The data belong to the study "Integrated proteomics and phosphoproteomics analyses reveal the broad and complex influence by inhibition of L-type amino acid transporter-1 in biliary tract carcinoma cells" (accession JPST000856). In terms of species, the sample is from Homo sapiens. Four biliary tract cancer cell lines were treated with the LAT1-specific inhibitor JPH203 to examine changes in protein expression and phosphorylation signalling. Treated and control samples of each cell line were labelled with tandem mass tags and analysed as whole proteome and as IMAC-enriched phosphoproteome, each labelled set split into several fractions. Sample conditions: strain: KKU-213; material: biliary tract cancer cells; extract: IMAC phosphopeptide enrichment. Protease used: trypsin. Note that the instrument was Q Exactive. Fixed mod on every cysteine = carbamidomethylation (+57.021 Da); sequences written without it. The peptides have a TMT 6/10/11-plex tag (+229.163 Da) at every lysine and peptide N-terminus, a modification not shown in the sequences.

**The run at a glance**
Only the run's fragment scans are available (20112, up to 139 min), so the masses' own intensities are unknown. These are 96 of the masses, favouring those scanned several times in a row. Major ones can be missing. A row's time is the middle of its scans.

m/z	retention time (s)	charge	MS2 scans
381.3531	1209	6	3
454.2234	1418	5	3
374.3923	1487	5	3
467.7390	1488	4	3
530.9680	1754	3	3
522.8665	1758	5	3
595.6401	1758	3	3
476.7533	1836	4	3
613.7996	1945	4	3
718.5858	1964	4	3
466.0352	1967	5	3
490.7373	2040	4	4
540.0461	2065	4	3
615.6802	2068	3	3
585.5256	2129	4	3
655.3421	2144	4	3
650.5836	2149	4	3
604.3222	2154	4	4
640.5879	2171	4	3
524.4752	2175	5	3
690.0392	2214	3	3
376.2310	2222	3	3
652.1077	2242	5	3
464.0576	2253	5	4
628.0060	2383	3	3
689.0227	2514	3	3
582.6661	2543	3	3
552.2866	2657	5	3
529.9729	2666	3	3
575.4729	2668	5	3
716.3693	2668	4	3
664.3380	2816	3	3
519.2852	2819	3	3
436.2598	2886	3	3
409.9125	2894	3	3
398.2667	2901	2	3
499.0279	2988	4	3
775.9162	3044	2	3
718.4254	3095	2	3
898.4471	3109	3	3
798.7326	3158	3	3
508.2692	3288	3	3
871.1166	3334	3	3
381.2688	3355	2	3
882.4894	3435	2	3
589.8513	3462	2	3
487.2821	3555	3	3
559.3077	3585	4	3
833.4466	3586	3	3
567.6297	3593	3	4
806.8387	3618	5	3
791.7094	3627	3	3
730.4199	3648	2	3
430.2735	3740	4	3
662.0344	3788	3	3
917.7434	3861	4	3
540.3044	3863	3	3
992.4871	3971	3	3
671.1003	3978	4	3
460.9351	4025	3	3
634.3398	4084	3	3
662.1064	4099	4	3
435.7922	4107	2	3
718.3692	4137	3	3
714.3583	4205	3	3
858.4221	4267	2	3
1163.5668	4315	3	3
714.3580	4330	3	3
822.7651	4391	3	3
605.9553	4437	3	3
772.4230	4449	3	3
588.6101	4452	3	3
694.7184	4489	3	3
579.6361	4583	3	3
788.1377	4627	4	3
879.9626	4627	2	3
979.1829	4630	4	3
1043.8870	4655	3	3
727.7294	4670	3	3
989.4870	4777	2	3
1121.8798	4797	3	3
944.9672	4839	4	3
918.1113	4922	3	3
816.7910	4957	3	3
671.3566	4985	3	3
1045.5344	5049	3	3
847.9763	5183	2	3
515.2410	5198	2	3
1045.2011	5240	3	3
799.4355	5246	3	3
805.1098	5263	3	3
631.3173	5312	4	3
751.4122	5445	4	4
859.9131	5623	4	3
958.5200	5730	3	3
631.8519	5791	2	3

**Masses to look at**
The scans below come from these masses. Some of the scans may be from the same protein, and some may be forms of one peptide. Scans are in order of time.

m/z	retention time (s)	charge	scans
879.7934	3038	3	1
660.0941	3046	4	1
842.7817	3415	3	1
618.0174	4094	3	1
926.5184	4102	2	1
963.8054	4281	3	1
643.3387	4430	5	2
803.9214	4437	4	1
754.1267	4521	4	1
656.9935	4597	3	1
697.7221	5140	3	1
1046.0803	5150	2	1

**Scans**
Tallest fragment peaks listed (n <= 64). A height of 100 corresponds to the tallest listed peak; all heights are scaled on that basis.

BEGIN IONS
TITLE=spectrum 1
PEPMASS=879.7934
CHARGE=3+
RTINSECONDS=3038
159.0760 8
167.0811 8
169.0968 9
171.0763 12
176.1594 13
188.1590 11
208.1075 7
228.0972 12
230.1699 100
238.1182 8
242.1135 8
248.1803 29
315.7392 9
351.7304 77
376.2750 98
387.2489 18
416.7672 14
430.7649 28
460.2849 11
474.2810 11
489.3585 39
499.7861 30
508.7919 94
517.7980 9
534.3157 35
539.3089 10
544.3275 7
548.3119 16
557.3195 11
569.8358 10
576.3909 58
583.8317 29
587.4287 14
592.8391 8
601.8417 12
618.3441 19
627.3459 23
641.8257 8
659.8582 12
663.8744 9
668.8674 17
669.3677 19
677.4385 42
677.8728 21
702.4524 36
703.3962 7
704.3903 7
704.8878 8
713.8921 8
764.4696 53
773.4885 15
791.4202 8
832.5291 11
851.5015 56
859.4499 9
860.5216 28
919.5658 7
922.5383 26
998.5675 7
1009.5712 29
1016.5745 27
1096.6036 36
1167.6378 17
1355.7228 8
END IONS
ID: KDASSS[Phospho]PASTASSASSTSLK (confidence 0.95)
From: Transducin-like enhancer protein 1 (TLE1, Q04724)
Marked peaks:
- 376.2750: y1
- 489.3585: y2
- 576.3909: y3
- 677.4385: y4
- 764.4696: y5
- 851.5015: y6
- 922.5383: y7
- 1009.5712: y8
- 1096.6036: y9
- 1167.6378: y10
- 1355.7228: y12
- 587.4287: b1
- 702.4524: b2
- 351.7304: b2(2+)
- 773.4885: b3
- 387.2489: b3(2+)
- 860.5216: b4
- 430.7649: b4(2+)
- 474.2810: b5(2+)
- 641.8257: b8(2+)
- 1016.5745: b6-H3PO4
- 508.7919: b6-H3PO4(2+)
- 557.3195: b7-H3PO4(2+)
- 592.8391: b8-H3PO4(2+)
- 832.5291: a4
- 159.0760: internal-AS
- 169.0968: internal-PA
- 230.1699: whole tag

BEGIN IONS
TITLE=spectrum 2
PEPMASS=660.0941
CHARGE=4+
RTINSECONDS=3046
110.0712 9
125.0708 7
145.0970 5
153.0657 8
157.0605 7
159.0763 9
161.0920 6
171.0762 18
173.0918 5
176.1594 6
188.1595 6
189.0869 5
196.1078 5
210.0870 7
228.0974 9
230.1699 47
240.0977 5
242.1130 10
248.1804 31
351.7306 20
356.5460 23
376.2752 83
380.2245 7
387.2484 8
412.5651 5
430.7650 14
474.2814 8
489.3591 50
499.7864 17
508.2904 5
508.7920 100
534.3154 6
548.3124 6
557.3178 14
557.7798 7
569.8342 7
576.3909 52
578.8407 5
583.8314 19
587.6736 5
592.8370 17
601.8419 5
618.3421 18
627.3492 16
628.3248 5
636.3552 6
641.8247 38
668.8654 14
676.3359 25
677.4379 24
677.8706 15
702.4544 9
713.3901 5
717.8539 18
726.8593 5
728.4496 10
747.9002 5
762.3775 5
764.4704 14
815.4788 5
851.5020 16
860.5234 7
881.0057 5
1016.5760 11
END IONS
Same neutral mass as scan 1, at another charge and at about the same time. The peaks in common include scan 1's b5(2+), b8(2+), y1, y2, y3, y4, y5 and y6.
ID: KDASSS[Phospho]PASTASSASSTSLK (confidence 0.95)
From: Transducin-like enhancer protein 1 (TLE1, Q04724)
Marked peaks:
- 376.2752: y1
- 489.3591: y2
- 576.3909: y3
- 677.4379: y4
- 764.4704: y5
- 851.5020: y6
- 702.4544: b2
- 351.7306: b2(2+)
- 387.2484: b3(2+)
- 860.5234: b4
- 430.7650: b4(2+)
- 474.2814: b5(2+)
- 557.7798: b6(2+)
- 641.8247: b8(2+)
- 1016.5760: b6-H3PO4
- 508.7920: b6-H3PO4(2+)
- 557.3178: b7-H3PO4(2+)
- 592.8370: b8-H3PO4(2+)
- 636.3552: b9-H3PO4(2+)
- 676.3359: b9-H2O(2+)
- 726.8593: b10-H2O(2+)
- 762.3775: b11-H2O(2+)
- 145.0970: internal-TA-CO
- 159.0763: internal-AS
- 161.0920: internal-ST-CO
- 171.0762: internal-ST-H2O
- 173.0918: internal-TA
- 189.0869: internal-ST
- 230.1699: whole tag

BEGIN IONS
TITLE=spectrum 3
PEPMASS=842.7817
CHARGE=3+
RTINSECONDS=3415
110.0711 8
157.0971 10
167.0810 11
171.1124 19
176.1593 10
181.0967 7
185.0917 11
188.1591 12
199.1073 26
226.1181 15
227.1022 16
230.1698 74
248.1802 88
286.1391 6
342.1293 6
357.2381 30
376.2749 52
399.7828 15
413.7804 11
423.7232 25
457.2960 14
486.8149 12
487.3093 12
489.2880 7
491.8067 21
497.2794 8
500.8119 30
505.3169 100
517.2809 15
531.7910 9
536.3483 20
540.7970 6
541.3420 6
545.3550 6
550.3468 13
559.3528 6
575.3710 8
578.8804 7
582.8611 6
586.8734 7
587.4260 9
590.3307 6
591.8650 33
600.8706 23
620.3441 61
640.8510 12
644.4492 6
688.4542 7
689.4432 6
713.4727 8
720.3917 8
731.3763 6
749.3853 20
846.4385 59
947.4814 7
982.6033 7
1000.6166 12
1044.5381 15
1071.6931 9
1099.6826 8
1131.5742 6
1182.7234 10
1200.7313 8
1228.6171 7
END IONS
ID: KGSLSSVTPS[Phospho]PTPEN[Deamidated]EK (confidence 0.60)
From: Amyloid beta precursor protein binding family B member 2 (APBB2, Q92870), if the peptide is right
Marked peaks:
- 376.2749: y1
- 505.3169: y2
- 620.3441: y3
- 749.3853: y4
- 846.4385: y5
- 423.7232: y5(2+)
- 947.4814: y6
- 1044.5381: y7
- 587.4260: b1
- 644.4492: b2
- 559.3528: b7(2+)
- 487.3093: y2-H2O
- 731.3763: y4-H2O
- 713.4727: b3-H2O
- 357.2381: b3-H2O(2+)
- 413.7804: b4-H2O(2+)
- 457.2960: b5-H2O(2+)
- 1000.6166: b6-H2O
- 500.8119: b6-H2O(2+)
- 1099.6826: b7-H2O
- 550.3468: b7-H2O(2+)
- 1200.7313: b8-H2O
- 600.8706: b8-H2O(2+)
- 171.1124: internal-TP-CO
- 181.0967: internal-TP-H2O
- 199.1073: internal-TP
- 227.1022: internal-PE
- 342.1293: internal-PEN[Deamidated]
- 230.1698: whole tag

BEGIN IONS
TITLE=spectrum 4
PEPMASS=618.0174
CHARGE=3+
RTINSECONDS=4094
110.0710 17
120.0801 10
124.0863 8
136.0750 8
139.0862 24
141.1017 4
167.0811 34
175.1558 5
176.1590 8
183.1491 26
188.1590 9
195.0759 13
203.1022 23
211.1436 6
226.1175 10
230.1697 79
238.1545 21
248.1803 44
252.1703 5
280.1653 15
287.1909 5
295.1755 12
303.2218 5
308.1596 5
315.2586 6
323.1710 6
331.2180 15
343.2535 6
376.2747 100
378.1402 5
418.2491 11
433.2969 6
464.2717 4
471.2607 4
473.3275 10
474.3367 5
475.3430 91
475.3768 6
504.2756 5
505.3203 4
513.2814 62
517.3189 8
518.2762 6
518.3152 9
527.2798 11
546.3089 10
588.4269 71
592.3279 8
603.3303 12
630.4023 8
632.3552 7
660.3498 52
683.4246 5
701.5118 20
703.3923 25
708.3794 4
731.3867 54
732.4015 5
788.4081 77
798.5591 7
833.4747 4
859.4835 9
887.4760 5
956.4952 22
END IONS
ID: TSQGGAGVS[Phospho]PLLVK (confidence 0.99)
From: Zinc finger protein 827 (ZNF827, Q17R98)
Marked peaks:
- 376.2747: y1
- 475.3430: y2
- 588.4269: y3
- 701.5118: y4
- 798.5591: y5
- 331.2180: b1
- 418.2491: b2
- 546.3089: b3
- 603.3303: b4
- 660.3498: b5
- 731.3867: b6
- 788.4081: b7
- 887.4760: b8
- 956.4952: b9-H3PO4
- 303.2218: a1
- 518.3152: a3
- 632.3552: a5
- 703.3923: a6
- 859.4835: a8
- 183.1491: internal-PL-CO
- 211.1436: internal-PL
- 378.1402: internal-S[Phospho]PL
- 230.1697: whole tag

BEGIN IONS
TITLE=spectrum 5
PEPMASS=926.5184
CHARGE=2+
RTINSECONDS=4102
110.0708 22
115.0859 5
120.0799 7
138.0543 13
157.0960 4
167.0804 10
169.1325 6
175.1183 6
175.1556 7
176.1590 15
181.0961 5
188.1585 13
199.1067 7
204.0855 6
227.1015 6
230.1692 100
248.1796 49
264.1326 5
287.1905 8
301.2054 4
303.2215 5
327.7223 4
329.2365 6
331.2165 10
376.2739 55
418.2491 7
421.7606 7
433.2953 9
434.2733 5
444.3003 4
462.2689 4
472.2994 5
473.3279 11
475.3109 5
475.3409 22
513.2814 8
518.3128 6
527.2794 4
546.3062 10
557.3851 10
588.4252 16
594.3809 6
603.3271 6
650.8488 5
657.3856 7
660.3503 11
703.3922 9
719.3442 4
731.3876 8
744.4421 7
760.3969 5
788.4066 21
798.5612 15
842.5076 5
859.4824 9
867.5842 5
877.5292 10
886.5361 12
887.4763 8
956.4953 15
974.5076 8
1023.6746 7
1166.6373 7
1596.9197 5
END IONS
Same neutral mass as scan 4, at another charge and at about the same time. Shared peaks include scan 4's b5, b6, b7, b8, y1, y2, y3 and y5.
ID: TSQGGAGVS[Phospho]PLLVK (confidence 0.99)
From: Zinc finger protein 827 (ZNF827, Q17R98)
Marked peaks:
- 376.2739: y1
- 475.3409: y2
- 588.4252: y3
- 798.5612: y5
- 331.2165: b1
- 418.2491: b2
- 546.3062: b3
- 603.3271: b4
- 660.3503: b5
- 731.3876: b6
- 788.4066: b7
- 887.4763: b8
- 867.5842: y6-H3PO4
- 1023.6746: y8-H3PO4
- 956.4953: b9-H3PO4
- 1166.6373: b11-H3PO4
- 303.2215: a1
- 518.3128: a3
- 703.3922: a6
- 859.4824: a8
- 877.5292: p-H3PO4(2+)
- 230.1692: whole tag

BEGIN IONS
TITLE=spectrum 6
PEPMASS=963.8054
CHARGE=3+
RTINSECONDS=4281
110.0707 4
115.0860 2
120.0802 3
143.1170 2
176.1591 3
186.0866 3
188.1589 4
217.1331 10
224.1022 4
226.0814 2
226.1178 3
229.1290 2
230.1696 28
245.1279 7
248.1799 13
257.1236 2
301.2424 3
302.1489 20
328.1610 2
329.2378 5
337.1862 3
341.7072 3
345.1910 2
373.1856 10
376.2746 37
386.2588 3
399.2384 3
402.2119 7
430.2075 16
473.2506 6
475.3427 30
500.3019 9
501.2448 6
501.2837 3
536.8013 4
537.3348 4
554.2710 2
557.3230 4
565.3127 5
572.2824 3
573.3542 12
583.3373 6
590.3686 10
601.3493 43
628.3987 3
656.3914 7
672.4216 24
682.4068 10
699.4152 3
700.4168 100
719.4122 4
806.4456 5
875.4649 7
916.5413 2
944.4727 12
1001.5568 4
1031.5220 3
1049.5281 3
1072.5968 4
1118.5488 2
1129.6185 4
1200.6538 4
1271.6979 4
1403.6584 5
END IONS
ID: VGNTVPFGAGAAVGGGGGSSSS[Phospho]SEDVK (confidence 0.65); VGNTVPFGAGAAVGGGGGSS[Phospho]SSSEDVK (confidence 0.15); VGNTVPFGAGAAVGGGGGSSS[Phospho]SSEDVK (confidence 0.10); VGNTVPFGAGAAVGGGGGS[Phospho]SSSSEDVK (confidence 0.05)
From: Insulin receptor substrate 1 (IRS1, P35568)
Marked peaks for the leading candidate:
- 376.2746: y1
- 475.3427: y2
- 590.3686: y3
- 719.4122: y4
- 806.4456: y5
- 329.2378: b1
- 386.2588: b2
- 500.3019: b3
- 601.3493: b4
- 700.4168: b5
- 1001.5568: b8
- 1072.5968: b9
- 1129.6185: b10
- 1200.6538: b11
- 1271.6979: b12
- 875.4649: y6-H3PO4
- 1049.5281: y8-H3PO4
- 583.3373: b4-H2O
- 682.4068: b5-H2O
- 301.2424: a1
- 573.3542: a4
- 672.4216: a5
- 186.0866: internal-GAG
- 217.1331: internal-PF-CO
- 245.1279: internal-PF
- 257.1236: internal-GAGA
- 302.1489: internal-PFG
- 373.1856: internal-PFGA
- 430.2075: internal-PFGAG
- 501.2448: internal-PFGAGA
- 120.0802: F immonium
- 230.1696: whole tag

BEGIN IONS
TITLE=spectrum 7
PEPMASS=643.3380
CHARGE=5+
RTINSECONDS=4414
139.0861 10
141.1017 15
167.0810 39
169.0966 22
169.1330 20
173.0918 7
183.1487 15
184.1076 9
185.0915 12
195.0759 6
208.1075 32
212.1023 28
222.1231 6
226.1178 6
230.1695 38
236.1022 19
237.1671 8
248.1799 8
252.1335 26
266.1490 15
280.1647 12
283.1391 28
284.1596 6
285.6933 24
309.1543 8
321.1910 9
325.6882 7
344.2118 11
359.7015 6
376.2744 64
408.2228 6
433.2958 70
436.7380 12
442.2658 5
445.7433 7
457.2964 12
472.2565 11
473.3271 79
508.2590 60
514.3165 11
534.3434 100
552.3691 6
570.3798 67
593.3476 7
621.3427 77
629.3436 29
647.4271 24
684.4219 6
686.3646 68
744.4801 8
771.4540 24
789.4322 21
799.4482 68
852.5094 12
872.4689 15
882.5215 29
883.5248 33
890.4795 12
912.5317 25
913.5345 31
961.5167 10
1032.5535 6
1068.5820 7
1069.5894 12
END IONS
ID: YDIPATAATATS[Phospho]PTPNPVPSVPANPPK (confidence 0.35); YDIPATAAT[Phospho]ATSPTPNPVPSVPANPPK (confidence 0.25); YDIPATAATATSPT[Phospho]PNPVPSVPANPPK (confidence 0.20); YDIPATAATAT[Phospho]SPTPNPVPSVPANPPK (confidence 0.05)
From: Host cell factor 1 (HCFC1, P51610)
Marked peaks for the leading candidate:
- 376.2744: y1
- 473.3271: y2
- 237.1671: y2(2+)
- 570.3798: y3
- 285.6933: y3(2+)
- 684.4219: y4
- 852.5094: y6
- 508.2590: b2
- 621.3427: b3
- 789.4322: b5
- 890.4795: b6
- 961.5167: b7
- 1032.5535: b8
- 552.3691: y3-H2O
- 872.4689: b6-H2O
- 593.3476: a3
- 266.1490: internal-VPS-H2O
- 283.1391: internal-PAN
- 284.1596: internal-VPS
- 309.1543: internal-PNP
- 408.2228: internal-PNPV
- 230.1695: whole tag

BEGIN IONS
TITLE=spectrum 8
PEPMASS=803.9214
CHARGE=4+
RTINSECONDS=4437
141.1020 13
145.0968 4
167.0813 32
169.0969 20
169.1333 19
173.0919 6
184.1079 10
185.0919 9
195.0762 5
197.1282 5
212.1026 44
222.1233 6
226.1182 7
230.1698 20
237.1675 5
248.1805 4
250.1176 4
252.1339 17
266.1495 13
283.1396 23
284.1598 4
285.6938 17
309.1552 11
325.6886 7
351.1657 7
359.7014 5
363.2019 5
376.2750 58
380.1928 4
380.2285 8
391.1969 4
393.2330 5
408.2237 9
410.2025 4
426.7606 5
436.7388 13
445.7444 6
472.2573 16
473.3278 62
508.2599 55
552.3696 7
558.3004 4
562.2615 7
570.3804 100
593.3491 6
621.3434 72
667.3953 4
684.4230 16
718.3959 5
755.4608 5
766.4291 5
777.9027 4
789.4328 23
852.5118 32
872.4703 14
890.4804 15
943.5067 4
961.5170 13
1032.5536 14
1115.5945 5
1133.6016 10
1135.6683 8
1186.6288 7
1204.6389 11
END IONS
ID: YDIPATAATATS[Phospho]PTPNPVPSVPANPPK (confidence 0.60); YDIPATAATATSPT[Phospho]PNPVPSVPANPPK (confidence 0.30); YDIPATAATAT[Phospho]SPTPNPVPSVPANPPK (confidence 0.05)
From: Host cell factor 1 (HCFC1, P51610)
Marked peaks for the leading candidate:
- 376.2750: y1
- 473.3278: y2
- 237.1675: y2(2+)
- 570.3804: y3
- 285.6938: y3(2+)
- 684.4230: y4
- 755.4608: y5
- 852.5118: y6
- 426.7606: y6(2+)
- 1135.6683: y9
- 393.2330: b1
- 508.2599: b2
- 621.3434: b3
- 718.3959: b4
- 789.4328: b5
- 890.4804: b6
- 961.5170: b7
- 1032.5536: b8
- 1133.6016: b9
- 1204.6389: b10
- 552.3696: y3-H2O
- 667.3953: y4-NH3
- 872.4703: b6-H2O
- 943.5067: b7-H2O
- 1115.5945: b9-H2O
- 1186.6288: b10-H2O
- 593.3491: a3
- 141.1020: internal-PA-CO
- 145.0968: internal-AT-CO
- 167.0813: internal-PS-H2O
- 169.0969: internal-PA
- 169.1333: internal-PV-CO
- 173.0919: internal-AT
- 184.1079: internal-PN-CO
- 185.0919: internal-PS
- 197.1282: internal-PV
- 212.1026: internal-PN
- 266.1495: internal-VPS-H2O
- 283.1396: internal-PAN
- 284.1598: internal-VPS
- 309.1552: internal-PNP
- 380.1928: internal-PANP
- 408.2237: internal-PNPV
- 410.2025: internal-PTPN
- 230.1698: whole tag

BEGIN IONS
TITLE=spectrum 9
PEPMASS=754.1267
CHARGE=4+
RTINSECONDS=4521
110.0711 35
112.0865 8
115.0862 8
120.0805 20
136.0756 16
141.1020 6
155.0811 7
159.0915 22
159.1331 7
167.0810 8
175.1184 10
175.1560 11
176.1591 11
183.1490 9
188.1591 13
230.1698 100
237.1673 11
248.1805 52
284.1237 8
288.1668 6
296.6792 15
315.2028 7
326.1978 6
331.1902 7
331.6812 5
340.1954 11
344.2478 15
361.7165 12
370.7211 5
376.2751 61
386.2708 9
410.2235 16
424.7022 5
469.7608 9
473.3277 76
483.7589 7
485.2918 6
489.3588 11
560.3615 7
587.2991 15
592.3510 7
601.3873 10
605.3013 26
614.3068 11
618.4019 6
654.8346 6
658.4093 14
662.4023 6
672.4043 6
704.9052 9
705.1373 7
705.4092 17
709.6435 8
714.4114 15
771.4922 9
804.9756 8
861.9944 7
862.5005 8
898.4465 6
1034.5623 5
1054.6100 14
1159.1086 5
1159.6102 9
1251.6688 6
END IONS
ID: RHS[Phospho]SAS[Phospho]FENVWLRPGELGGAPK (confidence 0.95)
From: Insulin receptor substrate 1 (IRS1, P35568)
Marked peaks:
- 376.2751: y1
- 473.3277: y2
- 237.1673: y2(2+)
- 601.3873: y4
- 658.4093: y5
- 771.4922: y6
- 1054.6100: y9
- 662.4023: y11(2+)
- 804.9756: y13(2+)
- 861.9944: y14(2+)
- 386.2708: b1
- 424.7022: b5(2+)
- 1034.5623: y17-H3PO4(2+)
- 592.3510: b3-H3PO4
- 296.6792: b3-H3PO4(2+)
- 340.1954: b4-H3PO4(2+)
- 284.1237: internal-PGE
- 110.0711: H immonium
- 112.0865: R-NH3 immonium
- 120.0805: F immonium
- 159.0915: W immonium
- 230.1698: whole tag
- 862.5005: y14(2+)+i

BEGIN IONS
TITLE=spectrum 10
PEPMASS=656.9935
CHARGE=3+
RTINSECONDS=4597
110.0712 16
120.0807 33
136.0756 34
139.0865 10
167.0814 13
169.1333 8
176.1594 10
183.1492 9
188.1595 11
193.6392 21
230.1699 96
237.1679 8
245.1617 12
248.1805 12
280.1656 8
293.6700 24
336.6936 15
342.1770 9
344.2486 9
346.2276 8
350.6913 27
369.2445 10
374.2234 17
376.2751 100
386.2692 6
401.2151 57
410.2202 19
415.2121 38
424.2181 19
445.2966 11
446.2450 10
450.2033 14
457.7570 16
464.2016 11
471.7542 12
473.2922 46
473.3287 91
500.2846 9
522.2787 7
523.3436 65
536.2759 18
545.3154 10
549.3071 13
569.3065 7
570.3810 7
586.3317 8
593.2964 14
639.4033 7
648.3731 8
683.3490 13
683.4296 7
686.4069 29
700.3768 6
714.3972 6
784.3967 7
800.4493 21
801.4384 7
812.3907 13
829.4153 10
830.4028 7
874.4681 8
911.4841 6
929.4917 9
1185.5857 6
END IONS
ID: unassigned

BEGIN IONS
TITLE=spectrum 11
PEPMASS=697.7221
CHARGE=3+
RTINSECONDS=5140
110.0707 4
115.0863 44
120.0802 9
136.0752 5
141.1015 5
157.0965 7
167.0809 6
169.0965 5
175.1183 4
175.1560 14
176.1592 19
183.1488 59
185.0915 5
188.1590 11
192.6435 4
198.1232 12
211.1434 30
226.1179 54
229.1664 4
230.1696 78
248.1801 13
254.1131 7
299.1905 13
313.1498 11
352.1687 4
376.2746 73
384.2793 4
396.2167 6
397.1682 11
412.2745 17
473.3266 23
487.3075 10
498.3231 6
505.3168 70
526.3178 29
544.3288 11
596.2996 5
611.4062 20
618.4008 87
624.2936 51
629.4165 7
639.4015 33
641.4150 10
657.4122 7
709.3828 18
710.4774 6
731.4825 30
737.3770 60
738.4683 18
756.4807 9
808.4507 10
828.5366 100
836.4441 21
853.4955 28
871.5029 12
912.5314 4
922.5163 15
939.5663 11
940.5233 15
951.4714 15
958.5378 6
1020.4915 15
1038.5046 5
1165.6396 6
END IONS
ID: S[Phospho]LNLVDSPQPLLEK (confidence 0.99)
From: Phosphorylase b kinase regulatory subunit alpha, liver isoform (PHKA2, P46019)
Marked peaks:
- 376.2746: y1
- 505.3168: y2
- 618.4008: y3
- 731.4825: y4
- 828.5366: y5
- 397.1682: b1
- 624.2936: b3
- 737.3770: b4
- 836.4441: b5
- 951.4714: b6
- 1038.5046: b7
- 487.3075: y2-H2O
- 939.5663: y6-NH3
- 412.2745: b2-H3PO4
- 526.3178: b3-H3PO4
- 639.4015: b4-H3PO4
- 738.4683: b5-H3PO4
- 853.4955: b6-H3PO4
- 940.5233: b7-H3PO4
- 1020.4915: b7-H2O
- 1165.6396: b9-H3PO4
- 596.2996: a3
- 709.3828: a4
- 808.4507: a5
- 157.0965: internal-SP-CO
- 167.0809: internal-SP-H2O
- 183.1488: internal-PL-CO
- 185.0915: internal-SP
- 198.1232: internal-PQ-CO
- 211.1434: internal-PL
- 226.1179: internal-PQ
- 313.1498: internal-SPQ
- 230.1696: whole tag

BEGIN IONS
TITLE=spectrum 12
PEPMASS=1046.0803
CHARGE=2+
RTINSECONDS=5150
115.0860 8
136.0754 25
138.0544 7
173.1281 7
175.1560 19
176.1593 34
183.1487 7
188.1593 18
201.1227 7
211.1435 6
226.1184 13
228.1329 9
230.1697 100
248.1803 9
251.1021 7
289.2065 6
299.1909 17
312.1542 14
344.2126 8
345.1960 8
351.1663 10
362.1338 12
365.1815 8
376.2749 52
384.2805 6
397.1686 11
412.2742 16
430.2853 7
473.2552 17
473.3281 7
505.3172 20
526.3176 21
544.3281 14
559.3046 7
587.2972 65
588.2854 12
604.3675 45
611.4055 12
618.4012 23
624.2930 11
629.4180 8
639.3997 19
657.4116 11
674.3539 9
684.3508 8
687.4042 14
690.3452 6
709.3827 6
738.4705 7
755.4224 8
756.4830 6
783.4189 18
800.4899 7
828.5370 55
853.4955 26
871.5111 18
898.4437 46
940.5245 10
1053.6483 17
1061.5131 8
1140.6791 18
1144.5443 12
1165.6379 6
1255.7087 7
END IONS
Same neutral mass as scan 11, in a different charge state and at about the same time. Shared peaks include scan 11's b1, b3, y1, y2, y3 and y5.
ID: S[Phospho]LNLVDSPQPLLEK (confidence 0.99)
From: Phosphorylase b kinase regulatory subunit alpha, liver isoform (PHKA2, P46019)
Marked peaks:
- 376.2749: y1
- 505.3172: y2
- 618.4012: y3
- 828.5370: y5
- 1053.6483: y7
- 1140.6791: y8
- 1255.7087: y9
- 397.1686: b1
- 624.2930: b3
- 412.2742: b2-H3PO4
- 526.3176: b3-H3PO4
- 639.3997: b4-H3PO4
- 738.4705: b5-H3PO4
- 853.4955: b6-H3PO4
- 940.5245: b7-H3PO4
- 1165.6379: b9-H3PO4
- 230.1697: whole tag

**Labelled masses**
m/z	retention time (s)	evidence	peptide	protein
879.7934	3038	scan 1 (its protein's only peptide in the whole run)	KDASSS[Phospho]PASTASSASSTSLK	TLE1 (rests on one peptide)
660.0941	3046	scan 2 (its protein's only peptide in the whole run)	KDASSS[Phospho]PASTASSASSTSLK	TLE1 (rests on one peptide)
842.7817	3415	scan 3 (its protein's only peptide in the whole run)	KGSLSSVTPS[Phospho]PTPEN[Deamidated]EK (uncertain)	APBB2, if the peptide is right (rests on one peptide)
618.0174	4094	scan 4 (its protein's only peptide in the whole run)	TSQGGAGVS[Phospho]PLLVK	ZNF827 (rests on one peptide)
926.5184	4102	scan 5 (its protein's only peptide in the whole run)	TSQGGAGVS[Phospho]PLLVK	ZNF827 (rests on one peptide)
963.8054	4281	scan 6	VGNTVPFGAGAAVGGGGGSSSS[Phospho]SEDVK (site uncertain)	IRS1
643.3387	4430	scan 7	YDIPATAATATS[Phospho]PTPNPVPSVPANPPK (site uncertain)	HCFC1
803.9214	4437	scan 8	YDIPATAATATS[Phospho]PTPNPVPSVPANPPK (site uncertain)	HCFC1
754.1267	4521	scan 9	RHS[Phospho]SAS[Phospho]FENVWLRPGELGGAPK	IRS1
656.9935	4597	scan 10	unlabelled	-
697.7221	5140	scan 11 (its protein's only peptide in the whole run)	S[Phospho]LNLVDSPQPLLEK	PHKA2 (rests on one peptide)
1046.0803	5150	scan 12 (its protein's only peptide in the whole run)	S[Phospho]LNLVDSPQPLLEK	PHKA2 (rests on one peptide)

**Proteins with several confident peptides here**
- Scans 6 and 9: 2 peptides of Insulin receptor substrate 1 (IRS1, P35568). These scans cover residues 1113-1161 of its 1242 residues.